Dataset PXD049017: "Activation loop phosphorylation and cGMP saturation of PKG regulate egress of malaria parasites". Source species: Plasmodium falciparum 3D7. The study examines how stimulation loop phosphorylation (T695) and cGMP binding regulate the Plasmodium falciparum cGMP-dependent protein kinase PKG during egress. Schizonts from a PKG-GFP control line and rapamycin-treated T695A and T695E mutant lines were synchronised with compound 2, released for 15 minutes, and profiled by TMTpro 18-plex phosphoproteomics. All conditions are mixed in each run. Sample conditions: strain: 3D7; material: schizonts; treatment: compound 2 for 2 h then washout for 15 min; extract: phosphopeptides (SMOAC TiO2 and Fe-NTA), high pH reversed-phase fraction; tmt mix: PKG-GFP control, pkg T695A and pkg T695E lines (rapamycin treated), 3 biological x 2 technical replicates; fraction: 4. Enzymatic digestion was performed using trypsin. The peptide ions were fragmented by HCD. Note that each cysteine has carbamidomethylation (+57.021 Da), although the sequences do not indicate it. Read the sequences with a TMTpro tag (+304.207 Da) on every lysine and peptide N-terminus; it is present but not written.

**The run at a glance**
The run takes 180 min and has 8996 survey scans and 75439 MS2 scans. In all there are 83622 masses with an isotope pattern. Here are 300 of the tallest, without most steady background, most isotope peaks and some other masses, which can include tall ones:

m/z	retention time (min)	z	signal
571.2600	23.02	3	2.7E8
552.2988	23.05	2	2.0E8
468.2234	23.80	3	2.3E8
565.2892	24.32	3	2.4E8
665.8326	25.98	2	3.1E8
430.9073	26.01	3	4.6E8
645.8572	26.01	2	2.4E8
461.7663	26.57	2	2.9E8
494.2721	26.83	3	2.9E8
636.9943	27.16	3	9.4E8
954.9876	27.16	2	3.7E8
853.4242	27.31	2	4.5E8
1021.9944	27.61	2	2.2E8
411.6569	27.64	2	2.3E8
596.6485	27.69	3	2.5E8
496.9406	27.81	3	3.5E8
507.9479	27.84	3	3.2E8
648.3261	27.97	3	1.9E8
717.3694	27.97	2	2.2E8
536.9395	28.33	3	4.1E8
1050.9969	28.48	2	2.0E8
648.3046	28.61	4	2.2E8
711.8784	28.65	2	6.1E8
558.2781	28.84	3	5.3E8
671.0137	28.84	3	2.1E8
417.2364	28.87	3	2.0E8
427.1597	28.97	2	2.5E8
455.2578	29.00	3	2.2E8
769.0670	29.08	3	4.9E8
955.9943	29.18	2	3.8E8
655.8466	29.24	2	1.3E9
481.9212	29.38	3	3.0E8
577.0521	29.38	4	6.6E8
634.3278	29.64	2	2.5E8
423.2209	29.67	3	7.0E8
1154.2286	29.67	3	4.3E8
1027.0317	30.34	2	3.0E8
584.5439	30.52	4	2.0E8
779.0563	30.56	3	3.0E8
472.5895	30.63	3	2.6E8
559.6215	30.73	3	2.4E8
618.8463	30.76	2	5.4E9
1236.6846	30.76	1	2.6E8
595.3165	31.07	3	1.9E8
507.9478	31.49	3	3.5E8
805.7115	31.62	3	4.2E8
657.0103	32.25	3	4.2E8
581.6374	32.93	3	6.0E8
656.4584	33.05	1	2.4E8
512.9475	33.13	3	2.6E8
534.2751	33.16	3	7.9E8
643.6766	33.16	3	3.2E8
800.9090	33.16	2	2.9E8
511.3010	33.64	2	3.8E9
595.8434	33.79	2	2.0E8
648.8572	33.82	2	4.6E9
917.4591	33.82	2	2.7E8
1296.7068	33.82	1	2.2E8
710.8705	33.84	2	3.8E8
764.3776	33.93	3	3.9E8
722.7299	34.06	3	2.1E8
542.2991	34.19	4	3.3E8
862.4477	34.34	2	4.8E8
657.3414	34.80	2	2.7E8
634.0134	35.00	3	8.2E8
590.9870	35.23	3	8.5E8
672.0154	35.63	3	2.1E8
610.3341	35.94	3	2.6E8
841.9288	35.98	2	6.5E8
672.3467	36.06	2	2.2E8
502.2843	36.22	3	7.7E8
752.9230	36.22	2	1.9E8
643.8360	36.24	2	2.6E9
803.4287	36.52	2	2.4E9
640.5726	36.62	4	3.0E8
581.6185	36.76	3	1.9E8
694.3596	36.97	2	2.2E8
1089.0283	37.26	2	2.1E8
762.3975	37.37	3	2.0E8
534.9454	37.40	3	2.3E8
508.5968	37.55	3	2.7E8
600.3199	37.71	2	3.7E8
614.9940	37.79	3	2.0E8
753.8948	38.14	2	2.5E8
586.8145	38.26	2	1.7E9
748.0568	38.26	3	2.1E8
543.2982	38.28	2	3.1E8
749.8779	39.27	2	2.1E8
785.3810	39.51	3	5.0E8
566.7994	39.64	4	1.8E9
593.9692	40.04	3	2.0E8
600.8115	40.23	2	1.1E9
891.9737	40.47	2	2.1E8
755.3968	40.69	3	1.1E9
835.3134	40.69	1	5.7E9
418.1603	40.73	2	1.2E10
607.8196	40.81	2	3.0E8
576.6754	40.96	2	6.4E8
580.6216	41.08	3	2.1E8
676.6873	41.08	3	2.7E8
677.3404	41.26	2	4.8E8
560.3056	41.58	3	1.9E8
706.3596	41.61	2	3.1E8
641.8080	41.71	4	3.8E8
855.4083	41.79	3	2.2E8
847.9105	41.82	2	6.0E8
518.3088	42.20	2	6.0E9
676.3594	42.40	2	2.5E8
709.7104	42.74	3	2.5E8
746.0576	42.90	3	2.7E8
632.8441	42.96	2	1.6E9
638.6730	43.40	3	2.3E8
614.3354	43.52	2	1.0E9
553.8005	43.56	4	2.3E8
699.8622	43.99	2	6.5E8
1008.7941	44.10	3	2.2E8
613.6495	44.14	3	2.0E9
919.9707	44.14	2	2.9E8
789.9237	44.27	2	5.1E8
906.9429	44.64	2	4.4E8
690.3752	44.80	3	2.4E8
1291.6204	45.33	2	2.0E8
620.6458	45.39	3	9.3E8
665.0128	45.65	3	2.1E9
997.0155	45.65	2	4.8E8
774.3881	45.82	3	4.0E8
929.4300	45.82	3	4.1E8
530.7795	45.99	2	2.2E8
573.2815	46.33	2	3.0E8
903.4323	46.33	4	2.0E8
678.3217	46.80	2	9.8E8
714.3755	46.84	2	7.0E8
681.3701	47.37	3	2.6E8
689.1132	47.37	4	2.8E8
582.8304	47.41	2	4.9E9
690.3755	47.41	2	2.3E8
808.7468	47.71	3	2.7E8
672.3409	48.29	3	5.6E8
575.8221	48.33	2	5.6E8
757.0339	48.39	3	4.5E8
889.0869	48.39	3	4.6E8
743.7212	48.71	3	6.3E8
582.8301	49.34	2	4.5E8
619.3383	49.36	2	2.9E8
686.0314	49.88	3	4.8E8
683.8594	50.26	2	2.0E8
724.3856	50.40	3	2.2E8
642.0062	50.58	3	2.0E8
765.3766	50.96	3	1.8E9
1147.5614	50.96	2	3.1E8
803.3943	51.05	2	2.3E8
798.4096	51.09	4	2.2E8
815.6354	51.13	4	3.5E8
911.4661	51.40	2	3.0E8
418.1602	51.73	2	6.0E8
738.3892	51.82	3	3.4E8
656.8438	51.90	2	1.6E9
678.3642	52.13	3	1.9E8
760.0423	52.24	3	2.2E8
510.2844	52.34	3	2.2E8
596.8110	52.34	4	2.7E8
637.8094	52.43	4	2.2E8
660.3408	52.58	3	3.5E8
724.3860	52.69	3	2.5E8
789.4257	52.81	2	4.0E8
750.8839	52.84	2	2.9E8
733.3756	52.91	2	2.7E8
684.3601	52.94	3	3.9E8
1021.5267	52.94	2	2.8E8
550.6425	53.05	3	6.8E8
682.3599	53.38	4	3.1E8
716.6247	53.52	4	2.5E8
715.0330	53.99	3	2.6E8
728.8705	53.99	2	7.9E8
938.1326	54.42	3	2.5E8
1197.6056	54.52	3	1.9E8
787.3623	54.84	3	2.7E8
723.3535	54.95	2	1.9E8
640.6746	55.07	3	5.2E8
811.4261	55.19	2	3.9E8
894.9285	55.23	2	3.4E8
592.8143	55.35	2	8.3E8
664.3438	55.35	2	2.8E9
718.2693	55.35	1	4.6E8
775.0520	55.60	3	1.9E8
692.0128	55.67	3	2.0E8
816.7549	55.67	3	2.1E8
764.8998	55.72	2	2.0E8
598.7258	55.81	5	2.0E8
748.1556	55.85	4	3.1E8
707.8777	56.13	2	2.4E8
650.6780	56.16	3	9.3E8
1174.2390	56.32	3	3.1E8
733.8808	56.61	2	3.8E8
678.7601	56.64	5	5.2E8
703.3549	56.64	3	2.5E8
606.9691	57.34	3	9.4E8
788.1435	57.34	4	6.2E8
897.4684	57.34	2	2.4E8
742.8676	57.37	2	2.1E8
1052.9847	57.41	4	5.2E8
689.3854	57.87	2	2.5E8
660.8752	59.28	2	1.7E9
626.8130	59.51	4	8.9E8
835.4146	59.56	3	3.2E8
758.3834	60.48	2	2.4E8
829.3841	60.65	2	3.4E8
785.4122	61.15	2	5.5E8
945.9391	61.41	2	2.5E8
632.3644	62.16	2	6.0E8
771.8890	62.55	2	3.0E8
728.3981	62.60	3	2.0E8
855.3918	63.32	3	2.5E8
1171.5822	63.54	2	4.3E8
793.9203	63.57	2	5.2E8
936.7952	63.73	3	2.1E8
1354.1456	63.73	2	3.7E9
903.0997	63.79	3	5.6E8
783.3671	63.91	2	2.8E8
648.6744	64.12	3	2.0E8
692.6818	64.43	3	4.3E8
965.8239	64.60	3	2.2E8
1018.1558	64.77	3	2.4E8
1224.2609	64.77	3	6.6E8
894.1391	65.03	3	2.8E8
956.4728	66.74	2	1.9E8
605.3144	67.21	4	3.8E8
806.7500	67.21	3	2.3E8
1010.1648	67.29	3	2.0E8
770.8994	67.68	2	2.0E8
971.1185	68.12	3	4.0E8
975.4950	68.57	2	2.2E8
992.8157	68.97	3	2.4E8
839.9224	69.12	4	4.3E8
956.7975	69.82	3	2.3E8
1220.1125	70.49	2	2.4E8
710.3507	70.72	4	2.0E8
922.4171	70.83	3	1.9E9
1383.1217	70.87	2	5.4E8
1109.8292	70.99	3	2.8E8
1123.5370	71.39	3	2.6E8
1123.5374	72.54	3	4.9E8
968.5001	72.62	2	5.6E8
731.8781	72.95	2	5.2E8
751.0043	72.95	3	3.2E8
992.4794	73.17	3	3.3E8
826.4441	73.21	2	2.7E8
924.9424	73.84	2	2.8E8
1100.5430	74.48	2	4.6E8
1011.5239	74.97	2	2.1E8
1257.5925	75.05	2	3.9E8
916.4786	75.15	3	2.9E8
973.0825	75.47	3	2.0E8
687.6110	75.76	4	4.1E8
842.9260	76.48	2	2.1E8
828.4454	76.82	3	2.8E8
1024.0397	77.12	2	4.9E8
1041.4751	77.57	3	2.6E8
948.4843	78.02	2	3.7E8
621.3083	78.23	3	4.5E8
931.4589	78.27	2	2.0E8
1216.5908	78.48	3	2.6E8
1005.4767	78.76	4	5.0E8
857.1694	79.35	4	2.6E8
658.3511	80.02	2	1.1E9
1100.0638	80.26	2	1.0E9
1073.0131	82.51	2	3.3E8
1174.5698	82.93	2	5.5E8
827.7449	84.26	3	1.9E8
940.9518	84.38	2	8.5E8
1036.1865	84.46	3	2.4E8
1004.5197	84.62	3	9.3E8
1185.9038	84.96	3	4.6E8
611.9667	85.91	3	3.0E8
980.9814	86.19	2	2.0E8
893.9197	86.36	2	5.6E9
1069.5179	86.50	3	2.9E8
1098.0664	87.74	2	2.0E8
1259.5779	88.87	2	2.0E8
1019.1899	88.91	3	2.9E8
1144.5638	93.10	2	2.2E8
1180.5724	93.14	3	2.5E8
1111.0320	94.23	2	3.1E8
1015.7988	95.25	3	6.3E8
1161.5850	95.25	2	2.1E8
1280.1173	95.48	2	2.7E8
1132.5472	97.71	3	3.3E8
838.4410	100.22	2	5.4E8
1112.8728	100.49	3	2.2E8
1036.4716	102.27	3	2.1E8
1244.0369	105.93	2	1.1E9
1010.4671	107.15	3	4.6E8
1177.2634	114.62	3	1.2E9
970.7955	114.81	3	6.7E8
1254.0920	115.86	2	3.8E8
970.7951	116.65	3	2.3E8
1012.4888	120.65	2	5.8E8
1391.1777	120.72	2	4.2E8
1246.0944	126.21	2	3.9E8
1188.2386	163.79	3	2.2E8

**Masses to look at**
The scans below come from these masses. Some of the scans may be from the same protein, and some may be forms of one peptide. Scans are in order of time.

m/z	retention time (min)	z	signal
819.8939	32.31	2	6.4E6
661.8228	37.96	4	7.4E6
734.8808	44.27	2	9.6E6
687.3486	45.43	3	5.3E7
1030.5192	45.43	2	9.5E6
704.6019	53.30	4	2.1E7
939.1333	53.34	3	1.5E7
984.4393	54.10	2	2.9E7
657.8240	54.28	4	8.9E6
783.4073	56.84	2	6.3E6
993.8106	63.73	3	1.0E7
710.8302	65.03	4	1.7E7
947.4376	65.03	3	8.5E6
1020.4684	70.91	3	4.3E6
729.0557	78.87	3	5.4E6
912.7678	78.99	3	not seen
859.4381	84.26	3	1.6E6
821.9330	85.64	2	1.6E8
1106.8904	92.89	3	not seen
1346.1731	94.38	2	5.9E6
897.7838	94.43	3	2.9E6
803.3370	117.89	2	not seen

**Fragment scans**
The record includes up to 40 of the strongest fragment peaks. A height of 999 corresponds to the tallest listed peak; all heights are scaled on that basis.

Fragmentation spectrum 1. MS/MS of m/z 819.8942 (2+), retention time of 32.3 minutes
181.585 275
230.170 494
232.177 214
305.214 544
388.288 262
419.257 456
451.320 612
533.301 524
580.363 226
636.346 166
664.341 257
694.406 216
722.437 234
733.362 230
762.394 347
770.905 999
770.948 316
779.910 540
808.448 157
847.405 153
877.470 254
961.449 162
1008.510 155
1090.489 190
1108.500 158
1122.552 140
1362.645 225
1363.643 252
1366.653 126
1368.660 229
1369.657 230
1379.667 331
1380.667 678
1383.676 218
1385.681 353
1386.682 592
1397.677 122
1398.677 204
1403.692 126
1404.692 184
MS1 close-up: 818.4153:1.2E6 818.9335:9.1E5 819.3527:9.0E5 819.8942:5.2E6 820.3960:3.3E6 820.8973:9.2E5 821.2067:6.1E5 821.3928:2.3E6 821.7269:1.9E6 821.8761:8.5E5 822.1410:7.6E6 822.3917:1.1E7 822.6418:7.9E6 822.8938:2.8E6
Possible sequences:
1) NNMS(ph)NNEK - 0.99
From: Regulator of chromosome condensation-PP1-interacting protein (PF3D7_0919900, Q8I2V4)
Peak labels:
181.585 275 ?
230.170 494 ?
232.177 214 ?
305.214 544 intact tag
388.288 262 ?
419.257 456 b1
451.320 612 y1
533.301 524 b2
580.363 226 y2
636.346 166 a3
664.341 257 b3
694.406 216 y3
722.437 234 ?
733.362 230 b4-H3PO4
762.394 347 ?
770.905 999 precursor-H3PO4++
770.948 316 ?
779.910 540 ?
808.448 157 y4
847.405 153 b5-H3PO4
877.470 254 y5-H3PO4
961.449 162 b6-H3PO4
1008.510 155 y6-H3PO4
1090.489 190 b7-H3PO4
1108.500 158 ?
1122.552 140 y7-H3PO4
1362.645 225 ?
1363.643 252 ?
1366.653 126 ?
1368.660 229 ?
1369.657 230 ?
1379.667 331 ?
1380.667 678 ?
1383.676 218 ?
1385.681 353 ?
1386.682 592 ?
1397.677 122 ?
1398.677 204 ?
1403.692 126 ?
1404.692 184 ?

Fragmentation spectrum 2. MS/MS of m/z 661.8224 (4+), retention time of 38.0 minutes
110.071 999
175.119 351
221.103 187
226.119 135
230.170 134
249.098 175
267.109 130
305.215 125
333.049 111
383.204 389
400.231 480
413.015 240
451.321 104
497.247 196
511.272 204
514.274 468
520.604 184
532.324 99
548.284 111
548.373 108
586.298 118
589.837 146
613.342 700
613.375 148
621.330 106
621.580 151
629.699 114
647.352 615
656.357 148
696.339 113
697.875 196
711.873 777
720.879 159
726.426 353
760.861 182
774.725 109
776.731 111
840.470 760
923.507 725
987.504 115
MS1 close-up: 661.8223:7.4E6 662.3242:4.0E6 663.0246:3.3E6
Possible sequences:
1) KNET(ph)DDEHM(ox)NIVNPQR - 0.99
From: Regulator of chromosome condensation-PP1-interacting protein (PF3D7_0919900, Q8I2V4)
Peak labels:
110.071 999 imm H
175.119 351 y1
221.103 187 ?
226.119 135 int PQ
230.170 134 ?
249.098 175 int EH-H2O
267.109 130 int EH
305.215 125 intact tag
333.049 111 ?
383.204 389 y3-NH3
400.231 480 y3
413.015 240 ?
451.321 104 ?
497.247 196 y4-NH3
511.272 204 ?
514.274 468 y4
520.604 184 ?
532.324 99 b4-H3PO4++
548.284 111 ?
548.373 108 ?
586.298 118 ?
589.837 146 b5-H3PO4++
613.342 700 y5
613.375 148 ?
621.330 106 ?
621.580 151 ?
629.699 114 ?
647.352 615 b6-H3PO4++
656.357 148 ?
696.339 113 b6++
697.875 196 ?
711.873 777 b7-H3PO4++
720.879 159 ?
726.426 353 y6
760.861 182 b7++
774.725 109 ?
776.731 111 ?
840.470 760 y7
923.507 725 y8-CH4SO
987.504 115 y8

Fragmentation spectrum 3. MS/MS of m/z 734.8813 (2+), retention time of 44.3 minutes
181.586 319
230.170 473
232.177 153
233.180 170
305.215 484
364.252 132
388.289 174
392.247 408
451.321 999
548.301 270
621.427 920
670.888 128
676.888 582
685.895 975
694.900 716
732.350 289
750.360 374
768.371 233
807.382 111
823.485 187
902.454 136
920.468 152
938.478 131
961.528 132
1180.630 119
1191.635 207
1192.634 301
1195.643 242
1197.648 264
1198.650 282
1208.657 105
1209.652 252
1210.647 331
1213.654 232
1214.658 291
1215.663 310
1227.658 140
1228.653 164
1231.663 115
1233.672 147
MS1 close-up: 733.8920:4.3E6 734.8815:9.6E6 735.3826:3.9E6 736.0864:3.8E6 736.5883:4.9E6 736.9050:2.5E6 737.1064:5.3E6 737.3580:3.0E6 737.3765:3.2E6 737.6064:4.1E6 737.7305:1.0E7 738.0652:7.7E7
Possible sequences:
1) SSS(ph)SDGIK - 0.70
2) SS(ph)SSDGIK - 0.25
The site of the modification is ambiguous.
From: Regulator of chromosome condensation-PP1-interacting protein (PF3D7_0919900, Q8I2V4)
Peak labels, taking the likeliest candidate:
181.586 319 ?
230.170 473 ?
232.177 153 ?
233.180 170 ?
305.215 484 intact tag
364.252 132 a1
388.289 174 ?
392.247 408 b1
451.321 999 y1
548.301 270 b3-H3PO4
621.427 920 y3
670.888 128 ?
676.888 582 ?
685.895 975 precursor-H3PO4++
694.900 716 ?
732.350 289 ?
750.360 374 b5-H3PO4
768.371 233 ?
807.382 111 b6-H3PO4
823.485 187 y5
902.454 136 ?
920.468 152 b7-H3PO4
938.478 131 ?
961.528 132 ?
1180.630 119 ?
1191.635 207 ?
1192.634 301 ?
1195.643 242 ?
1197.648 264 ?
1198.650 282 ?
1208.657 105 ?
1209.652 252 ?
1210.647 331 ?
1213.654 232 ?
1214.658 291 ?
1215.663 310 ?
1227.658 140 ?
1228.653 164 ?
1231.663 115 ?
1233.672 147 ?

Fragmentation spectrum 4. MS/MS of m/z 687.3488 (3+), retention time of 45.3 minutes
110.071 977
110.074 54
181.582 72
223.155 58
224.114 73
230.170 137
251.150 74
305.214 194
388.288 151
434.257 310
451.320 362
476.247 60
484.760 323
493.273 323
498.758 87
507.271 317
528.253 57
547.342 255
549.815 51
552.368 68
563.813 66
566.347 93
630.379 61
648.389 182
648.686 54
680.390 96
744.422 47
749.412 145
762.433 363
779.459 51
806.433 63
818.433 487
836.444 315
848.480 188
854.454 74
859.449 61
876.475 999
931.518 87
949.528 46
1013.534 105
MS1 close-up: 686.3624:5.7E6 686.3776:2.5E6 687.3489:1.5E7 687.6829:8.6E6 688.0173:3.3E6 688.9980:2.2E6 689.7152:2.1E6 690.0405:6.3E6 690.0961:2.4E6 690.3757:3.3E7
Possible sequences:
1) EITNNHLSS(ph)NDK - 0.90
2) EITNNHLS(ph)SNDK - 0.10
The site of the modification is ambiguous.
From: Regulator of chromosome condensation-PP1-interacting protein (PF3D7_0919900, Q8I2V4)
Peak labels, taking the likeliest candidate:
110.071 977 imm H
110.074 54 ?
181.582 72 ?
223.155 58 int HL-CO
224.114 73 ?
230.170 137 ?
251.150 74 int HL
305.214 194 intact tag
388.288 151 ?
434.257 310 b1
451.320 362 y1
476.247 60 ?
484.760 323 ?
493.273 323 ?
498.758 87 b6-NH3++
507.271 317 b6++
528.253 57 ?
547.342 255 b2
549.815 51 ?
552.368 68 ?
563.813 66 b7++
566.347 93 y2
630.379 61 b3-H2O
648.389 182 b3
648.686 54 ?
680.390 96 y3
744.422 47 b4-H2O
749.412 145 y4-H3PO4
762.433 363 b4
779.459 51 ?
806.433 63 ?
818.433 487 ?
836.444 315 y5-H3PO4
848.480 188 a5
854.454 74 ?
859.449 61 b5-NH3
876.475 999 b5
931.518 87 ?
949.528 46 y6-H3PO4
1013.534 105 b6

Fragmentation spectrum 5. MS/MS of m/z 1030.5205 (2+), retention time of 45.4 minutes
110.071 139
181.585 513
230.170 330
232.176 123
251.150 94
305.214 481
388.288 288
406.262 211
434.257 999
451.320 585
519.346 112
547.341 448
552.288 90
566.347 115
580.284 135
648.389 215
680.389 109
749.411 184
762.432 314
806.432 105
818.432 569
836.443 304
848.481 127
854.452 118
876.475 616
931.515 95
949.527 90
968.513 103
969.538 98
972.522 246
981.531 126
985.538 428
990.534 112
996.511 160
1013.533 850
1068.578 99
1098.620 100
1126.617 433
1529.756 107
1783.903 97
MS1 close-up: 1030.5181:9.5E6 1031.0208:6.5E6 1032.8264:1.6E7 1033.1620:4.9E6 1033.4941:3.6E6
The same neutral mass as scan 4, at another charge and at about the same time. Shared peaks include scan 4's b2, b3, b4, b5, b6, y1, y2 and y3.
Possible sequences:
1) EITNNHLSS(ph)NDK - 0.95
From: Regulator of chromosome condensation-PP1-interacting protein (PF3D7_0919900, Q8I2V4)
Peak labels:
110.071 139 imm H
181.585 513 ?
230.170 330 ?
232.176 123 ?
251.150 94 int HL
305.214 481 intact tag
388.288 288 ?
406.262 211 a1
434.257 999 b1
451.320 585 y1
519.346 112 a2
547.341 448 b2
552.288 90 ?
566.347 115 y2
580.284 135 ?
648.389 215 b3
680.389 109 y3
749.411 184 y4-H3PO4
762.432 314 b4
806.432 105 ?
818.432 569 ?
836.443 304 y5-H3PO4
848.481 127 a5
854.452 118 ?
876.475 616 b5
931.515 95 ?
949.527 90 y6-H3PO4
968.513 103 ?
969.538 98 ?
972.522 246 ?
981.531 126 precursor-H3PO4++
985.538 428 a6
990.534 112 ?
996.511 160 b6-NH3
1013.533 850 b6
1068.578 99 ?
1098.620 100 a7
1126.617 433 b7
1529.756 107 ?
1783.903 97 ?

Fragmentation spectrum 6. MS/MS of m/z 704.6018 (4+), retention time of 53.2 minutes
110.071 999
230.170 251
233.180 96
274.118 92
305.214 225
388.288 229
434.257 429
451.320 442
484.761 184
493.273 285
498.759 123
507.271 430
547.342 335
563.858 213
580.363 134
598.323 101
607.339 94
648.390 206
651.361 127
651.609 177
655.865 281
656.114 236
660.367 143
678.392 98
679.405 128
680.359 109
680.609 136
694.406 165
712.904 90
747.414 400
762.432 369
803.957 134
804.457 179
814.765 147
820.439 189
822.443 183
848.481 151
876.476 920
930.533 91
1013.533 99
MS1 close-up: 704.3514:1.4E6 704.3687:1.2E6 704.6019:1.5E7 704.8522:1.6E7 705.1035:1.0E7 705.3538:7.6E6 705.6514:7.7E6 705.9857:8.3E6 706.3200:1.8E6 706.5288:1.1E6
Compared with scan 5, this peptide measures about 755.35 Da heavier. The peaks in common include that scan's b1, b2, b3, b4, b5, b6 and y1.
Possible sequences:
1) EITNNHLS(ph)S(ph)NDKNEK - 0.99
From: Regulator of chromosome condensation-PP1-interacting protein (PF3D7_0919900, Q8I2V4)
Peak labels:
110.071 999 imm H
230.170 251 ?
233.180 96 ?
274.118 92 ?
305.214 225 intact tag
388.288 229 ?
434.257 429 b1
451.320 442 y1
484.761 184 ?
493.273 285 ?
498.759 123 b6-NH3++
507.271 430 b6++
547.342 335 b2
563.858 213 y4++
580.363 134 y2
598.323 101 b8-H3PO4++
607.339 94 ?
648.390 206 b3
651.361 127 ?
651.609 177 ?
655.865 281 ?
656.114 236 ?
660.367 143 ?
678.392 98 y6++
679.405 128 ?
680.359 109 ?
680.609 136 ?
694.406 165 y3
712.904 90 y7-H3PO4++
747.414 400 ?
762.432 369 b4
803.957 134 ?
804.457 179 ?
814.765 147 ?
820.439 189 ?
822.443 183 ?
848.481 151 a5
876.476 920 b5
930.533 91 ?
1013.533 99 b6

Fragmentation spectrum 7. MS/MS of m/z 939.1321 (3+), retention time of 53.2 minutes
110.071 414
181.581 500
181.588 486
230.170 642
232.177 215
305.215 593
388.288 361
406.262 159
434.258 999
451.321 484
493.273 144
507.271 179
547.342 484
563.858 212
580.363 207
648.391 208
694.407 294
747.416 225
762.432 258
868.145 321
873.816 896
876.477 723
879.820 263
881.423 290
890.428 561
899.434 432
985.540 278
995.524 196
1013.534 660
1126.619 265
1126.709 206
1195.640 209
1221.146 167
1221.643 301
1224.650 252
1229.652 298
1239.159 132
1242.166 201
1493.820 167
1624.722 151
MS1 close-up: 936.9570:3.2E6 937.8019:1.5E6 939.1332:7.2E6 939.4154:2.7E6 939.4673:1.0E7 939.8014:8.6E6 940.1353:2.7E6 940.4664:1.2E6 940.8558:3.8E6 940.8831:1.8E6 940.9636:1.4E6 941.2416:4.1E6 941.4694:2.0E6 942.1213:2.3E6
The same neutral mass as scan 6, at another charge and at about the same time. Shared peaks include that scan's b4, b5, b6, b6++, y1, y2, y3 and y4++.
Possible sequences:
1) EITNNHLS(ph)S(ph)NDKNEK - 0.99
From: Regulator of chromosome condensation-PP1-interacting protein (PF3D7_0919900, Q8I2V4)
Peak labels:
110.071 414 imm H
181.581 500 ?
181.588 486 ?
230.170 642 ?
232.177 215 ?
305.215 593 intact tag
388.288 361 ?
406.262 159 a1
434.258 999 b1
451.321 484 y1
493.273 144 ?
507.271 179 b6++
547.342 484 b2
563.858 212 y4++
580.363 207 y2
648.391 208 b3
694.407 294 y3
747.416 225 ?
762.432 258 b4
868.145 321 ?
873.816 896 ?
876.477 723 b5
879.820 263 ?
881.423 290 ?
890.428 561 ?
899.434 432 ?
985.540 278 a6
995.524 196 b6-H2O
1013.534 660 b6
1126.619 265 b7
1126.709 206 y4
1195.640 209 b8-H3PO4
1221.146 167 ?
1221.643 301 ?
1224.650 252 ?
1229.652 298 ?
1239.159 132 ?
1242.166 201 ?
1493.820 167 ?
1624.722 151 ?

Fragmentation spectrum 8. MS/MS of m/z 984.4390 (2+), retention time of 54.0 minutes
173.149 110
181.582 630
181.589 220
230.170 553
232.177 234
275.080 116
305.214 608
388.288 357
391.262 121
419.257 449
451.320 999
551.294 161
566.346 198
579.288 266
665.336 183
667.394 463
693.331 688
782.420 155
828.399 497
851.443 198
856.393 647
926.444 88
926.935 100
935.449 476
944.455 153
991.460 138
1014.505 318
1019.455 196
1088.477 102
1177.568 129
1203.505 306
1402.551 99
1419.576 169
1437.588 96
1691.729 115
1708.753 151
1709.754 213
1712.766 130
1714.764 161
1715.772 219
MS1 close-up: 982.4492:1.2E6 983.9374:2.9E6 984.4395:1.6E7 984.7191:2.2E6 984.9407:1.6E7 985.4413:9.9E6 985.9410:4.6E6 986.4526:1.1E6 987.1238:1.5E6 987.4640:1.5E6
Possible sequences:
1) NCNYYS(ph)DTDK - 0.99
From: Regulator of chromosome condensation-PP1-interacting protein (PF3D7_0919900, Q8I2V4)
Peak labels:
173.149 110 ?
181.582 630 ?
181.589 220 ?
230.170 553 ?
232.177 234 ?
275.080 116 int CN
305.214 608 intact tag
388.288 357 ?
391.262 121 a1
419.257 449 b1
451.320 999 y1
551.294 161 a2
566.346 198 y2
579.288 266 b2
665.336 183 a3
667.394 463 y3
693.331 688 b3
782.420 155 y4
828.399 497 a4
851.443 198 y5-H3PO4
856.393 647 b4
926.444 88 ?
926.935 100 ?
935.449 476 precursor-H3PO4++
944.455 153 ?
991.460 138 a5
1014.505 318 y6-H3PO4
1019.455 196 b5
1088.477 102 b6-H3PO4
1177.568 129 y7-H3PO4
1203.505 306 b7-H3PO4
1402.551 99 ?
1419.576 169 b9-H3PO4
1437.588 96 ?
1691.729 115 ?
1708.753 151 ?
1709.754 213 ?
1712.766 130 ?
1714.764 161 ?
1715.772 219 ?

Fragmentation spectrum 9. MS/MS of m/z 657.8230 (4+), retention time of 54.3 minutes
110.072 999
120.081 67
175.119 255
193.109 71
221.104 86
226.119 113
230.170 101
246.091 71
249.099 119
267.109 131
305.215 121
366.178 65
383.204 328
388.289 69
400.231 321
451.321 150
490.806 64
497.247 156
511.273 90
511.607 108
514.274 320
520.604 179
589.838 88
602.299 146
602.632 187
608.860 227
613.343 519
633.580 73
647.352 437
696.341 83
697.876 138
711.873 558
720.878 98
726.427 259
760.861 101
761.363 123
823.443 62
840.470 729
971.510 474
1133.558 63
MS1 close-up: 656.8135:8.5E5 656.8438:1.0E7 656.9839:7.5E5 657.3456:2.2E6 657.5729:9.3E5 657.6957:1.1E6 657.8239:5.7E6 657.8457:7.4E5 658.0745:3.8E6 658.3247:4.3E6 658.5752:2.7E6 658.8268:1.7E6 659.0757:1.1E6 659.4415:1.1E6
Relative to scan 2, the neutral mass is about 16.00 Da lighter. Recurring here: scan 2's b6++, b7++, y1, y3, y4, y5, y6 and y7. Shifted by that mass: scan 2's y8 to 971.510.
Possible sequences:
1) KNET(ph)DDEHMNIVNPQR - 0.99
From: Regulator of chromosome condensation-PP1-interacting protein (PF3D7_0919900, Q8I2V4)
Peak labels:
110.072 999 imm H
120.081 67 ?
175.119 255 y1
193.109 71 ?
221.104 86 ?
226.119 113 int PQ
230.170 101 ?
246.091 71 int MN
249.099 119 int EH-H2O
267.109 131 int EH
305.215 121 intact tag
366.178 65 ?
383.204 328 y3-NH3
388.289 69 ?
400.231 321 y3
451.321 150 ?
490.806 64 b3++
497.247 156 y4-NH3
511.273 90 ?
511.607 108 ?
514.274 320 y4
520.604 179 ?
589.838 88 b5-H3PO4++
602.299 146 ?
602.632 187 ?
608.860 227 ?
613.343 519 y5
633.580 73 ?
647.352 437 b6-H3PO4++
696.341 83 b6++
697.876 138 ?
711.873 558 b7-H3PO4++
720.878 98 ?
726.427 259 y6
760.861 101 b7++
761.363 123 b7++ iso1
823.443 62 y7-NH3
840.470 729 y7
971.510 474 y8
1133.558 63 ?

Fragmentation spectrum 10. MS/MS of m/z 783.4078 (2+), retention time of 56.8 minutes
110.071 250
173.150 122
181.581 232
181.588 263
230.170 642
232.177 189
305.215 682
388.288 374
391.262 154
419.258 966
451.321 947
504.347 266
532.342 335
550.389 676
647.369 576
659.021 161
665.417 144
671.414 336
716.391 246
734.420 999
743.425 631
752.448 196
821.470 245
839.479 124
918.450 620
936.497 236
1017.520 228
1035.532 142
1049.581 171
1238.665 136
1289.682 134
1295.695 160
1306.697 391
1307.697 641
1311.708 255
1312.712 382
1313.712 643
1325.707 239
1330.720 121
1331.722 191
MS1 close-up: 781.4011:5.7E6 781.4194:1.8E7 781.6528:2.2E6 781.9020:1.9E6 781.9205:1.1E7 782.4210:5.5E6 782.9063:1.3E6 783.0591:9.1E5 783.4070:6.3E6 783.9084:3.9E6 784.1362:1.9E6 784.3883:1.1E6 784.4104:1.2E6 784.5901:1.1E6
Possible sequences:
1) NIDS(ph)SDVK - 0.95
From: Regulator of chromosome condensation-PP1-interacting protein (PF3D7_0919900, Q8I2V4)
Peak labels:
110.071 250 ?
173.150 122 ?
181.581 232 ?
181.588 263 ?
230.170 642 ?
232.177 189 ?
305.215 682 intact tag
388.288 374 ?
391.262 154 a1
419.258 966 b1
451.321 947 y1
504.347 266 a2
532.342 335 b2
550.389 676 y2
647.369 576 b3
659.021 161 ?
665.417 144 y3
671.414 336 ?
716.391 246 b4-H3PO4
734.420 999 precursor-H3PO4++
743.425 631 ?
752.448 196 y4
821.470 245 y5-H3PO4
839.479 124 ?
918.450 620 b6-H3PO4
936.497 236 y6-H3PO4
1017.520 228 b7-H3PO4
1035.532 142 ?
1049.581 171 y7-H3PO4
1238.665 136 ?
1289.682 134 ?
1295.695 160 ?
1306.697 391 ?
1307.697 641 ?
1311.708 255 ?
1312.712 382 ?
1313.712 643 ?
1325.707 239 ?
1330.720 121 ?
1331.722 191 ?

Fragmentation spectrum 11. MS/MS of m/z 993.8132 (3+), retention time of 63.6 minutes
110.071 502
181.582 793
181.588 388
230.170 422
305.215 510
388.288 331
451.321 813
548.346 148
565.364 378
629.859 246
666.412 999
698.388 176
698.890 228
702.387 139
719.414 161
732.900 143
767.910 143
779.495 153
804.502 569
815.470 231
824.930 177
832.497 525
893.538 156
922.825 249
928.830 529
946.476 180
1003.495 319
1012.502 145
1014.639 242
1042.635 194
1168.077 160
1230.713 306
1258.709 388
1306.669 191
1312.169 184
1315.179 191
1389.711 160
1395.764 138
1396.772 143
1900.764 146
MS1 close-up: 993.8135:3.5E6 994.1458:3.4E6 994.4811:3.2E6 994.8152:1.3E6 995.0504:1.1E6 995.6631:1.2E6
Possible sequences:
1) SRNGLPLSEHS(ph)S(ph)NENNITNK - 0.99
From: Regulator of chromosome condensation-PP1-interacting protein (PF3D7_0919900, Q8I2V4)
Peak labels:
110.071 502 imm H
181.582 793 ?
181.588 388 ?
230.170 422 ?
305.215 510 intact tag
388.288 331 ?
451.321 813 y1
548.346 148 b2
565.364 378 y2
629.859 246 b9++
666.412 999 y3
698.388 176 b10++
698.890 228 b10++ iso1
702.387 139 b4-NH3
719.414 161 b4
732.900 143 b11-H3PO4++
767.910 143 ?
779.495 153 y4
804.502 569 a5
815.470 231 b5-NH3
824.930 177 ?
832.497 525 b5
893.538 156 y5
922.825 249 ?
928.830 529 ?
946.476 180 ?
1003.495 319 ?
1012.502 145 ?
1014.639 242 a7
1042.635 194 b7
1168.077 160 ?
1230.713 306 a9
1258.709 388 b9
1306.669 191 ?
1312.169 184 ?
1315.179 191 ?
1389.711 160 ?
1395.764 138 b10
1396.772 143 b10 iso1
1900.764 146 ?

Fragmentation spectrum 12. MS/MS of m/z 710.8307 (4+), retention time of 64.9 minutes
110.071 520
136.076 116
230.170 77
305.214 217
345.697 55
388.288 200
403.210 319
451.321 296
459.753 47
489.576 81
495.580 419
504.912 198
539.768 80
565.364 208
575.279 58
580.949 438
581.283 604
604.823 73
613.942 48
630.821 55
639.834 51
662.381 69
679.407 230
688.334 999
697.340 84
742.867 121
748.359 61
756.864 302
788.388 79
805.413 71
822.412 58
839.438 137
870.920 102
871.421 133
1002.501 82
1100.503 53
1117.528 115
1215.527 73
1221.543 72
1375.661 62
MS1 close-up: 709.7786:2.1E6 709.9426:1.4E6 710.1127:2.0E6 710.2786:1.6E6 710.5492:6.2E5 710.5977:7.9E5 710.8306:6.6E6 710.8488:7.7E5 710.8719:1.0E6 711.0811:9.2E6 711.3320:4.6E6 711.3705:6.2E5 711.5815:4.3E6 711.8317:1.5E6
Possible sequences:
1) NRDDICLS(ph)DHIDYCNNK - 0.99
From: Regulator of chromosome condensation-PP1-interacting protein (PF3D7_0919900, Q8I2V4)
Peak labels:
110.071 520 imm H
136.076 116 imm Y
230.170 77 ?
305.214 217 intact tag
345.697 55 b3++
388.288 200 ?
403.210 319 b4++
451.321 296 y1
459.753 47 b5++
489.576 81 ?
495.580 419 ?
504.912 198 ?
539.768 80 b6++
565.364 208 y2
575.279 58 ?
580.949 438 ?
581.283 604 ?
604.823 73 ?
613.942 48 ?
630.821 55 b8-H3PO4++
639.834 51 ?
662.381 69 ?
679.407 230 y3
688.334 999 b9-H3PO4++
697.340 84 ?
742.867 121 ?
748.359 61 ?
756.864 302 b10-H3PO4++
788.388 79 b4-NH3
805.413 71 b4
822.412 58 y4-NH3
839.438 137 y4
870.920 102 b12-H3PO4++
871.421 133 b12-H3PO4++ iso1
1002.501 82 y5
1100.503 53 y6-NH3
1117.528 115 y6
1215.527 73 ?
1221.543 72 ?
1375.661 62 b9-H3PO4

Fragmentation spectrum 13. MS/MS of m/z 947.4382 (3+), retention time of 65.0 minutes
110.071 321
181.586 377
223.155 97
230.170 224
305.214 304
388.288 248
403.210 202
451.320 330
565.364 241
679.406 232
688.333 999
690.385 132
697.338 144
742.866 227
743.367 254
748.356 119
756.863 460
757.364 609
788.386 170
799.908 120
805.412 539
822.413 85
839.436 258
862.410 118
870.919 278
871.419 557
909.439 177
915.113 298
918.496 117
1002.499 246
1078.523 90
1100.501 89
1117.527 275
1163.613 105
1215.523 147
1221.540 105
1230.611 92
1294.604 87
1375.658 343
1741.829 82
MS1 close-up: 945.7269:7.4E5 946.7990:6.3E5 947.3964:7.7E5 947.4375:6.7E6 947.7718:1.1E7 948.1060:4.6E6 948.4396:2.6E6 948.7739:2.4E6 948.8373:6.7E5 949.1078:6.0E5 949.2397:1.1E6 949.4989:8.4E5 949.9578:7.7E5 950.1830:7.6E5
Same neutral mass as scan 12, at another charge and at about the same time. The peaks in common include scan 12's b4, b4++, y1, y2, y3, y4, y5 and y6.
Possible sequences:
1) NRDDICLS(ph)DHIDYCNNK - 0.99
From: Regulator of chromosome condensation-PP1-interacting protein (PF3D7_0919900, Q8I2V4)
Peak labels:
110.071 321 imm H
181.586 377 ?
223.155 97 ?
230.170 224 ?
305.214 304 intact tag
388.288 248 ?
403.210 202 b4++
451.320 330 y1
565.364 241 y2
679.406 232 y3
688.333 999 b9-H3PO4++
690.385 132 b3
697.338 144 ?
742.866 227 ?
743.367 254 ?
748.356 119 ?
756.863 460 b10-H3PO4++
757.364 609 b10-H3PO4++ iso1
788.386 170 b4-NH3
799.908 120 ?
805.412 539 b4
822.413 85 y4-NH3
839.436 258 y4
862.410 118 ?
870.919 278 b12-H3PO4++
871.419 557 b12-H3PO4++ iso1
909.439 177 ?
915.113 298 ?
918.496 117 b5
1002.499 246 y5
1078.523 90 b6
1100.501 89 y6-NH3
1117.527 275 y6
1163.613 105 ?
1215.523 147 ?
1221.540 105 ?
1230.611 92 y7
1294.604 87 ?
1375.658 343 b9-H3PO4
1741.829 82 ?

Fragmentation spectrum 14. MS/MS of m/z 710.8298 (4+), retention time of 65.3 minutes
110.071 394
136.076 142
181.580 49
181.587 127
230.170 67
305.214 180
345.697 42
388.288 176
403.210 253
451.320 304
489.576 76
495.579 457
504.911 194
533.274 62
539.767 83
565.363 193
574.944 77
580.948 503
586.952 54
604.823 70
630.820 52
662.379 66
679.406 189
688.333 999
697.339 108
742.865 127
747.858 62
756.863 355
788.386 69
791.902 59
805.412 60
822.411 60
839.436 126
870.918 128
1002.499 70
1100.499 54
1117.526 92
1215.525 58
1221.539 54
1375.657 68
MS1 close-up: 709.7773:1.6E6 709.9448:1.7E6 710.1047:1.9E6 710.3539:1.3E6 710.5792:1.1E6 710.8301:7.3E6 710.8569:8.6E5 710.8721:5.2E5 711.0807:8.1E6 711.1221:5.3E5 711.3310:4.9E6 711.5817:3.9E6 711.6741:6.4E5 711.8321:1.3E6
The same neutral mass as scan 13, in a different charge state and at about the same time. Recurring here: scan 13's b4, b4++, y1, y2, y3, y4, y5 and y6.
Possible sequences:
1) NRDDICLS(ph)DHIDYCNNK - 0.99
From: Regulator of chromosome condensation-PP1-interacting protein (PF3D7_0919900, Q8I2V4)
Peak labels:
110.071 394 imm H
136.076 142 imm Y
181.580 49 ?
181.587 127 ?
230.170 67 ?
305.214 180 intact tag
345.697 42 b3++
388.288 176 ?
403.210 253 b4++
451.320 304 y1
489.576 76 ?
495.579 457 ?
504.911 194 ?
533.274 62 ?
539.767 83 b6++
565.363 193 y2
574.944 77 ?
580.948 503 ?
586.952 54 ?
604.823 70 ?
630.820 52 b8-H3PO4++
662.379 66 ?
679.406 189 y3
688.333 999 b9-H3PO4++
697.339 108 ?
742.865 127 ?
747.858 62 ?
756.863 355 b10-H3PO4++
788.386 69 b4-NH3
791.902 59 ?
805.412 60 b4
822.411 60 y4-NH3
839.436 126 y4
870.918 128 b12-H3PO4++
1002.499 70 y5
1100.499 54 y6-NH3
1117.526 92 y6
1215.525 58 ?
1221.539 54 ?
1375.657 68 b9-H3PO4

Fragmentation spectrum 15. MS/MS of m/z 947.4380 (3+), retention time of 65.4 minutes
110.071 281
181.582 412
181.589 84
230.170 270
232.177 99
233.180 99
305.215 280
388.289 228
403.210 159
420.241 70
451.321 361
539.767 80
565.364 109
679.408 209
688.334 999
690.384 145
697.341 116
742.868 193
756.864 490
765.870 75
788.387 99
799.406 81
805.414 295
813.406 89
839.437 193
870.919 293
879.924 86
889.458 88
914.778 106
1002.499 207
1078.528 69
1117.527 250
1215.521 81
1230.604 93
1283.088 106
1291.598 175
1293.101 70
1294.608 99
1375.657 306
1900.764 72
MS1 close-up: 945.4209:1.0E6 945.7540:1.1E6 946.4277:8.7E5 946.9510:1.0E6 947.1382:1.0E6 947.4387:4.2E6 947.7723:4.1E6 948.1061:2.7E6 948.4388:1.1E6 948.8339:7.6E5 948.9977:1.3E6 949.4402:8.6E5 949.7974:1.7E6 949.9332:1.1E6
Same precursor as scan 13 and at about the same time. The peaks in common include that scan's b6, y1, y2, y3, y4, y5, y6 and y7.
Possible sequences:
1) NRDDICLS(ph)DHIDYCNNK - 0.99
From: Regulator of chromosome condensation-PP1-interacting protein (PF3D7_0919900, Q8I2V4)
Peak labels:
110.071 281 imm H
181.582 412 ?
181.589 84 ?
230.170 270 ?
232.177 99 ?
233.180 99 ?
305.215 280 intact tag
388.289 228 ?
403.210 159 b4++
420.241 70 ?
451.321 361 y1
539.767 80 b6++
565.364 109 y2
679.408 209 y3
688.334 999 b9-H3PO4++
690.384 145 b3
697.341 116 ?
742.868 193 ?
756.864 490 b10-H3PO4++
765.870 75 ?
788.387 99 b4-NH3
799.406 81 ?
805.414 295 b4
813.406 89 b11-H3PO4++
839.437 193 y4
870.919 293 b12-H3PO4++
879.924 86 ?
889.458 88 ?
914.778 106 precursor-H3PO4+++
1002.499 207 y5
1078.528 69 b6
1117.527 250 y6
1215.521 81 ?
1230.604 93 y7
1283.088 106 ?
1291.598 175 ?
1293.101 70 ?
1294.608 99 ?
1375.657 306 b9-H3PO4
1900.764 72 ?

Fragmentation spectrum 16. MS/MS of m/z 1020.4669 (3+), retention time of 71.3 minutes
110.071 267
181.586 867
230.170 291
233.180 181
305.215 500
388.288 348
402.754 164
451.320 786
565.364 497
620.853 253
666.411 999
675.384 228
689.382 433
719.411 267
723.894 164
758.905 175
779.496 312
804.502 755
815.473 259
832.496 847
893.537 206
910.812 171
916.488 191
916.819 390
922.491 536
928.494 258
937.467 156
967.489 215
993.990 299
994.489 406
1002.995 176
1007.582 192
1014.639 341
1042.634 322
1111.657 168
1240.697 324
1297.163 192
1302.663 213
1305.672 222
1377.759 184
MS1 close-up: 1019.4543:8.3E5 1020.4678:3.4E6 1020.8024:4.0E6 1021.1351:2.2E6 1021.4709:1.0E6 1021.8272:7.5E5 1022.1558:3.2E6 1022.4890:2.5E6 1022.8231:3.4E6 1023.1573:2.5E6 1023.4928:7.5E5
Possible sequences: no confident match

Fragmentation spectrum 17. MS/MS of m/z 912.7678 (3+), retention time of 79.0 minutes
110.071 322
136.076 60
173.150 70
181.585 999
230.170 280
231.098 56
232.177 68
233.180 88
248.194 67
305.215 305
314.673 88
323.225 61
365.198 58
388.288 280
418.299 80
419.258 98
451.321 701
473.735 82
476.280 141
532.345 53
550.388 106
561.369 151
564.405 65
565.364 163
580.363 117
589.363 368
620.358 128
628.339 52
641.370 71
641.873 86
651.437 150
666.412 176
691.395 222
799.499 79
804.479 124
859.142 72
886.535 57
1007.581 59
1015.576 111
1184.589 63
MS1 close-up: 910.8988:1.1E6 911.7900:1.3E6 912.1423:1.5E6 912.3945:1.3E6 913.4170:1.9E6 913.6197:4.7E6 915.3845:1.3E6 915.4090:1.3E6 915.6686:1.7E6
Relative to scan 11, the neutral mass is about 243.14 Da lighter. Recurring here: that scan's y1, y2 and y3. Moved by the same mass: that scan's b4 to 476.280 (b2 here), b5 to 589.363 (b3 here), b7 to 799.499 (b5 here), b9 to 1015.576 (b7 here).
Possible sequences:
1) NGLPLSEHS(ph)S(ph)NENNITNK - 0.98
From: Regulator of chromosome condensation-PP1-interacting protein (PF3D7_0919900, Q8I2V4)
Peak labels:
110.071 322 imm H
136.076 60 ?
173.150 70 ?
181.585 999 ?
230.170 280 ?
231.098 56 ?
232.177 68 ?
233.180 88 ?
248.194 67 ?
305.215 305 intact tag
314.673 88 ?
323.225 61 ?
365.198 58 ?
388.288 280 ?
418.299 80 ?
419.258 98 b1
451.321 701 y1
473.735 82 ?
476.280 141 b2
532.345 53 ?
550.388 106 ?
561.369 151 a3
564.405 65 ?
565.364 163 y2
580.363 117 ?
589.363 368 b3
620.358 128 ?
628.339 52 ?
641.370 71 ?
641.873 86 ?
651.437 150 ?
666.412 176 y3
691.395 222 ?
799.499 79 b5
804.479 124 ?
859.142 72 ?
886.535 57 b6
1007.581 59 y6
1015.576 111 b7
1184.589 63 ?

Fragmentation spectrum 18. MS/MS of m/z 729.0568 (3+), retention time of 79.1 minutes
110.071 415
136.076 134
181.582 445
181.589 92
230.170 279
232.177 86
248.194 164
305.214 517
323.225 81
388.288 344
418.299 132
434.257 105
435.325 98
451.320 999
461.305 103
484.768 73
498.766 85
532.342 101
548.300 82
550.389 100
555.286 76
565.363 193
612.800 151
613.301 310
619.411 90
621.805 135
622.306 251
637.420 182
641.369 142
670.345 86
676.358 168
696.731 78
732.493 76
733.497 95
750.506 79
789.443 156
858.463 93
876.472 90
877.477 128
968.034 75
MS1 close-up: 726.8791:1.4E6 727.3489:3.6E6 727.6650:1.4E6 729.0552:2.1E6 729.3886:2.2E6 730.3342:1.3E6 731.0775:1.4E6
Possible sequences:
1) ENQLS(ph)HNDLLSVK - 0.98
From: Regulator of chromosome condensation-PP1-interacting protein (PF3D7_0919900, Q8I2V4)
Peak labels:
110.071 415 imm H
136.076 134 ?
181.582 445 ?
181.589 92 ?
230.170 279 ?
232.177 86 ?
248.194 164 ?
305.214 517 intact tag
323.225 81 ?
388.288 344 ?
418.299 132 ?
434.257 105 b1
435.325 98 ?
451.320 999 y1
461.305 103 ?
484.768 73 ?
498.766 85 ?
532.342 101 ?
548.300 82 b2
550.389 100 y2
555.286 76 b7-H3PO4++
565.363 193 ?
612.800 151 b8-H3PO4++
613.301 310 ?
619.411 90 y3-H2O
621.805 135 ?
622.306 251 ?
637.420 182 y3
641.369 142 ?
670.345 86 ?
676.358 168 b3
696.731 78 ?
732.493 76 y4-H2O
733.497 95 ?
750.506 79 y4
789.443 156 b4
858.463 93 b5-H3PO4
876.472 90 ?
877.477 128 ?
968.034 75 ?

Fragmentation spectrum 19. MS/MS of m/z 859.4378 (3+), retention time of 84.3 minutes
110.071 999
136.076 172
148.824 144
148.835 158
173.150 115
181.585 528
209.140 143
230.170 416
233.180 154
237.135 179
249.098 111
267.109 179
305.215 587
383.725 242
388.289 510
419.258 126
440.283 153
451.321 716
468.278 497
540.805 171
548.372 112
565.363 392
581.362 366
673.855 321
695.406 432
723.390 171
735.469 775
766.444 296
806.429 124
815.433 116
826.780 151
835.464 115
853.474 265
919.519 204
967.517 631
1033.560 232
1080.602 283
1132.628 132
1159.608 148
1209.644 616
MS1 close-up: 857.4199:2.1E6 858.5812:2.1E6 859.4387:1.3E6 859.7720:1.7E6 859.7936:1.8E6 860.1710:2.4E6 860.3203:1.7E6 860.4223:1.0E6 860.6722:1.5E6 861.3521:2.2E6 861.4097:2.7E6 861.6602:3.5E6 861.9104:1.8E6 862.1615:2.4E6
Possible sequences:
1) YINASNLEHVNS(ph)N(deam)GINK - 0.90
From: Regulator of chromosome condensation-PP1-interacting protein (PF3D7_0919900, Q8I2V4)
Peak labels:
110.071 999 imm H
136.076 172 imm Y
148.824 144 ?
148.835 158 ?
173.150 115 ?
181.585 528 ?
209.140 143 int HV-CO
230.170 416 ?
233.180 154 ?
237.135 179 int HV
249.098 111 int EH-H2O
267.109 179 int EH
305.215 587 intact tag
383.725 242 ?
388.289 510 ?
419.258 126 ?
440.283 153 a1
451.321 716 y1
468.278 497 b1
540.805 171 ?
548.372 112 ?
565.363 392 y2
581.362 366 b2
673.855 321 b9++
695.406 432 b3
723.390 171 b10++
735.469 775 y4
766.444 296 b4
806.429 124 ?
815.433 116 ?
826.780 151 precursor-H3PO4+++
835.464 115 b5-H2O
853.474 265 b5
919.519 204 y6-H3PO4
967.517 631 b6
1033.560 232 y7-H3PO4
1080.602 283 b7
1132.628 132 y8-H3PO4
1159.608 148 ?
1209.644 616 b8

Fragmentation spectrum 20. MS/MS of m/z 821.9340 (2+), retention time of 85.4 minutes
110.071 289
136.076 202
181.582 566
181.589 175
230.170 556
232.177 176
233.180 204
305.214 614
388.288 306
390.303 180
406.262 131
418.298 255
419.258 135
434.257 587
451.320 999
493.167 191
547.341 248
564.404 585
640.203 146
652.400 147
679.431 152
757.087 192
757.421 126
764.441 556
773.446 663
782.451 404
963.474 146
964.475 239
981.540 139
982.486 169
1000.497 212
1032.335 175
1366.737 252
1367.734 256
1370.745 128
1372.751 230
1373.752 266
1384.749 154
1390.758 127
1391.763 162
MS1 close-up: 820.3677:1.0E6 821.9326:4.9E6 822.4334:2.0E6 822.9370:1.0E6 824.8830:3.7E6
Possible sequences:
1) ELS(ph)SYDIK - 0.60
2) ELSS(ph)YDIK - 0.30
3) ELSSY(ph)DIK - 0.10
The site of the modification is ambiguous.
From: Regulator of chromosome condensation-PP1-interacting protein (PF3D7_0919900, Q8I2V4)
Peak labels, taking the likeliest candidate:
110.071 289 ?
136.076 202 imm Y
181.582 566 ?
181.589 175 ?
230.170 556 ?
232.177 176 ?
233.180 204 ?
305.214 614 intact tag
388.288 306 ?
390.303 180 ?
406.262 131 a1
418.298 255 ?
419.258 135 ?
434.257 587 b1
451.320 999 y1
493.167 191 ?
547.341 248 b2
564.404 585 y2
640.203 146 ?
652.400 147 ?
679.431 152 y3
757.087 192 ?
757.421 126 ?
764.441 556 ?
773.446 663 ?
782.451 404 ?
963.474 146 ?
964.475 239 ?
981.540 139 ?
982.486 169 ?
1000.497 212 ?
1032.335 175 ?
1366.737 252 ?
1367.734 256 ?
1370.745 128 ?
1372.751 230 ?
1373.752 266 ?
1384.749 154 ?
1390.758 127 ?
1391.763 162 ?

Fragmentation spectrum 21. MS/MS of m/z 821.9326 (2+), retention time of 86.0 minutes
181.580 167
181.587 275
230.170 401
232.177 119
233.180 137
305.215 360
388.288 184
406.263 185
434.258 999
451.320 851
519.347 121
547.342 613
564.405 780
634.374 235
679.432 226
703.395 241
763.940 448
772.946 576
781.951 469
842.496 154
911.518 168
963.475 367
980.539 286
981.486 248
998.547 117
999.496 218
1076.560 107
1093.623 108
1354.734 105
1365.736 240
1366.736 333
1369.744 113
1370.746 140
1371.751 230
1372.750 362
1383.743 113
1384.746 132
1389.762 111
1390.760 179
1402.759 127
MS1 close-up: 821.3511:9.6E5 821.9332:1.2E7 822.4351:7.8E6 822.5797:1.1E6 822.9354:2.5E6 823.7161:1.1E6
Possible sequences:
1) ELSS(ph)YDIK - 0.99
From: Regulator of chromosome condensation-PP1-interacting protein (PF3D7_0919900, Q8I2V4)
Peak labels:
181.580 167 ?
181.587 275 ?
230.170 401 ?
232.177 119 ?
233.180 137 ?
305.215 360 intact tag
388.288 184 ?
406.263 185 a1
434.258 999 b1
451.320 851 y1
519.347 121 a2
547.342 613 b2
564.405 780 y2
634.374 235 b3
679.432 226 y3
703.395 241 b4-H3PO4
763.940 448 ?
772.946 576 precursor-H3PO4++
781.951 469 ?
842.496 154 y4
911.518 168 y5-H3PO4
963.475 367 ?
980.539 286 ?
981.486 248 b6-H3PO4
998.547 117 y6-H3PO4
999.496 218 ?
1076.560 107 ?
1093.623 108 ?
1354.734 105 ?
1365.736 240 ?
1366.736 333 ?
1369.744 113 ?
1370.746 140 ?
1371.751 230 ?
1372.750 362 ?
1383.743 113 ?
1384.746 132 ?
1389.762 111 ?
1390.760 179 ?
1402.759 127 ?

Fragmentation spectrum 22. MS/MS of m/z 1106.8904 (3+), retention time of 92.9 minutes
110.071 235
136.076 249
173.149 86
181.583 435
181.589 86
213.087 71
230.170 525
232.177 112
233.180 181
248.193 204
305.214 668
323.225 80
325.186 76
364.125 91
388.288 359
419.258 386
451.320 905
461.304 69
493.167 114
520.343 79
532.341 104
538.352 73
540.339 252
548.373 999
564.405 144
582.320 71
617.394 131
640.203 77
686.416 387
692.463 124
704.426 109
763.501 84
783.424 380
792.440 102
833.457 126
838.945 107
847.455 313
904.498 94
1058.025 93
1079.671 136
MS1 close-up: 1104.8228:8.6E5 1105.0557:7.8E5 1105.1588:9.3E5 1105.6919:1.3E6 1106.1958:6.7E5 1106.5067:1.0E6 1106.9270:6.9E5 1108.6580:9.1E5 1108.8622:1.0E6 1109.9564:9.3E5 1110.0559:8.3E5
Possible sequences:
1) NKIDEQNDQIISDNLS(ph)SS(ph)PK via the M+1 peak - 0.45
2) NKIDEQNDQIIS(ph)DNLSSS(ph)PK via the M+1 peak - 0.35
The site of the modification is ambiguous.
From: Regulator of chromosome condensation-PP1-interacting protein (PF3D7_0919900, Q8I2V4), if the peptide is right
Peak labels, taking the likeliest candidate:
110.071 235 ?
136.076 249 ?
173.149 86 ?
181.583 435 ?
181.589 86 ?
213.087 71 ?
230.170 525 ?
232.177 112 ?
233.180 181 ?
248.193 204 ?
305.214 668 intact tag
323.225 80 ?
325.186 76 ?
364.125 91 ?
388.288 359 ?
419.258 386 b1
451.320 905 y1
461.304 69 ?
493.167 114 ?
520.343 79 ?
532.341 104 ?
538.352 73 ?
540.339 252 b4++
548.373 999 y2
564.405 144 ?
582.320 71 ?
617.394 131 y3-H3PO4
640.203 77 ?
686.416 387 ?
692.463 124 ?
704.426 109 y4-H3PO4
763.501 84 ?
783.424 380 b8++
792.440 102 ?
833.457 126 ?
838.945 107 b9-NH3++
847.455 313 b9++
904.498 94 ?
1058.025 93 ?
1079.671 136 b4

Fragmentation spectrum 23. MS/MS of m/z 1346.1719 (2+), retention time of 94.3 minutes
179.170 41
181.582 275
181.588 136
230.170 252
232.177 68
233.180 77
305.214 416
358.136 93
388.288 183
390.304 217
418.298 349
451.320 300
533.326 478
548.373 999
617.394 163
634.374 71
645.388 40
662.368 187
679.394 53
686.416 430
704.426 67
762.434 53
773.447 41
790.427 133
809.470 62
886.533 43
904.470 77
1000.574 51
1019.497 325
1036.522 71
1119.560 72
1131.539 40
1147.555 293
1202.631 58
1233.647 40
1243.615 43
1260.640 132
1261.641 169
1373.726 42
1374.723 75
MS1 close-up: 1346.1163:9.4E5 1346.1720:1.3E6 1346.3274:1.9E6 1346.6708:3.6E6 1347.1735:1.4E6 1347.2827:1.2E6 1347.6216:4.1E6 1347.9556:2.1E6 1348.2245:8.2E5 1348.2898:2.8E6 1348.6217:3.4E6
Possible sequences:
1) IDEQNDQIISDNLSSS(ph)PK - 0.90
2) IDEQNDQIIS(ph)DNLSSSPK - 0.05
The site of the modification is ambiguous.
From: Regulator of chromosome condensation-PP1-interacting protein (PF3D7_0919900, Q8I2V4)
Peak labels, taking the likeliest candidate:
179.170 41 ?
181.582 275 ?
181.588 136 ?
230.170 252 ?
232.177 68 ?
233.180 77 ?
305.214 416 intact tag
358.136 93 int QND
388.288 183 ?
390.304 217 a1
418.298 349 b1
451.320 300 y1
533.326 478 b2
548.373 999 y2
617.394 163 y3-H3PO4
634.374 71 a3
645.388 40 ?
662.368 187 b3
679.394 53 ?
686.416 430 ?
704.426 67 y4-H3PO4
762.434 53 a4
773.447 41 ?
790.427 133 b4
809.470 62 ?
886.533 43 ?
904.470 77 b5
1000.574 51 ?
1019.497 325 b6
1036.522 71 ?
1119.560 72 a7
1131.539 40 ?
1147.555 293 b7
1202.631 58 ?
1233.647 40 ?
1243.615 43 b8-NH3
1260.640 132 b8
1261.641 169 b8 iso1
1373.726 42 b9
1374.723 75 ?

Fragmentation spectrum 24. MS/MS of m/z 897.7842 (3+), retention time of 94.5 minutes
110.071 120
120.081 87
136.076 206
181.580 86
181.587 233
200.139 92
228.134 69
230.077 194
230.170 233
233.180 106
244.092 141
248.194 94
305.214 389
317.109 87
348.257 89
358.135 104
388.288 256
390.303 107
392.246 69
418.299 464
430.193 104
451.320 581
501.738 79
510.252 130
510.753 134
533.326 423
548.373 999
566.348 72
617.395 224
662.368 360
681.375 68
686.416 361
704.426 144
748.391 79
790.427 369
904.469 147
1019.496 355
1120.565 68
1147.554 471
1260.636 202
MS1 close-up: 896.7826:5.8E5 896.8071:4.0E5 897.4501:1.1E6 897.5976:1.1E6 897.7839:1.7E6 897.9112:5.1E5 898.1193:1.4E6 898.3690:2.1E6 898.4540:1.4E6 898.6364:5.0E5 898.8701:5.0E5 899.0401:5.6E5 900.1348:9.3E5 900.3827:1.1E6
The same neutral mass as scan 23, in a different charge state and at about the same time. Shared peaks include that scan's b3, b4, b5, b6, b7, b8, y1 and y2.
Possible sequences:
1) IDEQNDQIISDNLSSS(ph)PK - 0.90
2) IDEQNDQIISDNLSS(ph)SPK - 0.05
The site of the modification is ambiguous.
From: Regulator of chromosome condensation-PP1-interacting protein (PF3D7_0919900, Q8I2V4)
Peak labels, taking the likeliest candidate:
110.071 120 ?
120.081 87 ?
136.076 206 ?
181.580 86 ?
181.587 233 ?
200.139 92 int NL-CO
228.134 69 int NL
230.077 194 int ND
230.170 233 ?
233.180 106 ?
244.092 141 int DQ
248.194 94 ?
305.214 389 intact tag
317.109 87 int SDN
348.257 89 ?
358.135 104 int QND
388.288 256 ?
390.303 107 a1
392.246 69 ?
418.299 464 b1
430.193 104 int ISDN
451.320 581 y1
501.738 79 ?
510.252 130 ?
510.753 134 ?
533.326 423 b2
548.373 999 y2
566.348 72 ?
617.395 224 y3-H3PO4
662.368 360 b3
681.375 68 ?
686.416 361 ?
704.426 144 y4-H3PO4
748.391 79 ?
790.427 369 b4
904.469 147 b5
1019.496 355 b6
1120.565 68 ?
1147.554 471 b7
1260.636 202 b8

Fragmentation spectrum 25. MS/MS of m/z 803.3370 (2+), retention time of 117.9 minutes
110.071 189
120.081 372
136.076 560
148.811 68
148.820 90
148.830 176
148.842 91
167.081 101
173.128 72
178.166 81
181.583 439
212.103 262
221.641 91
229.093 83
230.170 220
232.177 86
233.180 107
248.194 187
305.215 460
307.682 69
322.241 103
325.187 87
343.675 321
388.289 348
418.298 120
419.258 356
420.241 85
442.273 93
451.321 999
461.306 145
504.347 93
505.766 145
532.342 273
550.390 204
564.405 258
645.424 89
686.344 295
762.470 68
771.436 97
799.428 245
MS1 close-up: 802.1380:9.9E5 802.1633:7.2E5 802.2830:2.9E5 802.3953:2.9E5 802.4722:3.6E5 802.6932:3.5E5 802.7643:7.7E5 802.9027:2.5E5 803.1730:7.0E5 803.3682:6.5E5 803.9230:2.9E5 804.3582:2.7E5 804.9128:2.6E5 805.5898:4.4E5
Possible sequences: no reliable match

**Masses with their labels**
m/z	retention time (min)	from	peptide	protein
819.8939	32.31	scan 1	NNMS(ph)NNEK	Regulator of chromosome condensation-PP1-interacting protein (Q8I2V4)
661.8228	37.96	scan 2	KNET(ph)DDEHM(ox)NIVNPQR	Regulator of chromosome condensation-PP1-interacting protein (Q8I2V4)
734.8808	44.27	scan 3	SSS(ph)SDGIK (site uncertain)	Regulator of chromosome condensation-PP1-interacting protein (Q8I2V4)
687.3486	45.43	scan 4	EITNNHLSS(ph)NDK (site uncertain)	Regulator of chromosome condensation-PP1-interacting protein (Q8I2V4)
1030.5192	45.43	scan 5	EITNNHLSS(ph)NDK	Regulator of chromosome condensation-PP1-interacting protein (Q8I2V4)
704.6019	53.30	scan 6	EITNNHLS(ph)S(ph)NDKNEK	Regulator of chromosome condensation-PP1-interacting protein (Q8I2V4)
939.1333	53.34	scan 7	EITNNHLS(ph)S(ph)NDKNEK	Regulator of chromosome condensation-PP1-interacting protein (Q8I2V4)
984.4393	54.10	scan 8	NCNYYS(ph)DTDK	Regulator of chromosome condensation-PP1-interacting protein (Q8I2V4)
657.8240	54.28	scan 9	KNET(ph)DDEHMNIVNPQR	Regulator of chromosome condensation-PP1-interacting protein (Q8I2V4)
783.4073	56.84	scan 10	NIDS(ph)SDVK	Regulator of chromosome condensation-PP1-interacting protein (Q8I2V4)
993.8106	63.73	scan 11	SRNGLPLSEHS(ph)S(ph)NENNITNK	Regulator of chromosome condensation-PP1-interacting protein (Q8I2V4)
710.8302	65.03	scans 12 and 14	NRDDICLS(ph)DHIDYCNNK	Regulator of chromosome condensation-PP1-interacting protein (Q8I2V4)
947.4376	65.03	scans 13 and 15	NRDDICLS(ph)DHIDYCNNK	Regulator of chromosome condensation-PP1-interacting protein (Q8I2V4)
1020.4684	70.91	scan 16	unknown	-
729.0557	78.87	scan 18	ENQLS(ph)HNDLLSVK	Regulator of chromosome condensation-PP1-interacting protein (Q8I2V4)
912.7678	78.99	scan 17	NGLPLSEHS(ph)S(ph)NENNITNK	Regulator of chromosome condensation-PP1-interacting protein (Q8I2V4)
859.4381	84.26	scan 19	YINASNLEHVNS(ph)N(deam)GINK	Regulator of chromosome condensation-PP1-interacting protein (Q8I2V4)
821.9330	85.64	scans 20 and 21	ELSS(ph)YDIK	Regulator of chromosome condensation-PP1-interacting protein (Q8I2V4)
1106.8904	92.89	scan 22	NKIDEQNDQIISDNLS(ph)SS(ph)PK via the M+1 peak (only a guess)	Regulator of chromosome condensation-PP1-interacting protein (Q8I2V4), if the peptide is right
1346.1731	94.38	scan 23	IDEQNDQIISDNLSSS(ph)PK (site uncertain)	Regulator of chromosome condensation-PP1-interacting protein (Q8I2V4)
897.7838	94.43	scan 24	IDEQNDQIISDNLSSS(ph)PK (site uncertain)	Regulator of chromosome condensation-PP1-interacting protein (Q8I2V4)
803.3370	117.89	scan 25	unknown	-

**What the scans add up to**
- Scans 1, 2, 3, 4, 5, 6, 7, 8, 9, 10, 11, 12, 13, 14, 15, 17, 18, 19, 20, 21, 23 and 24: 14 peptides of Regulator of chromosome condensation-PP1-interacting protein (PF3D7_0919900, Q8I2V4). These scans cover residues 637-644, 972-979, 1832-1849, 2008-2017, 2157-2172, 2708-2727, 2792-2804, 3062-3078, 3091-3106, 3145-3161 and 3285-3299 of its 3381 residues. Scan 22 may belong here too.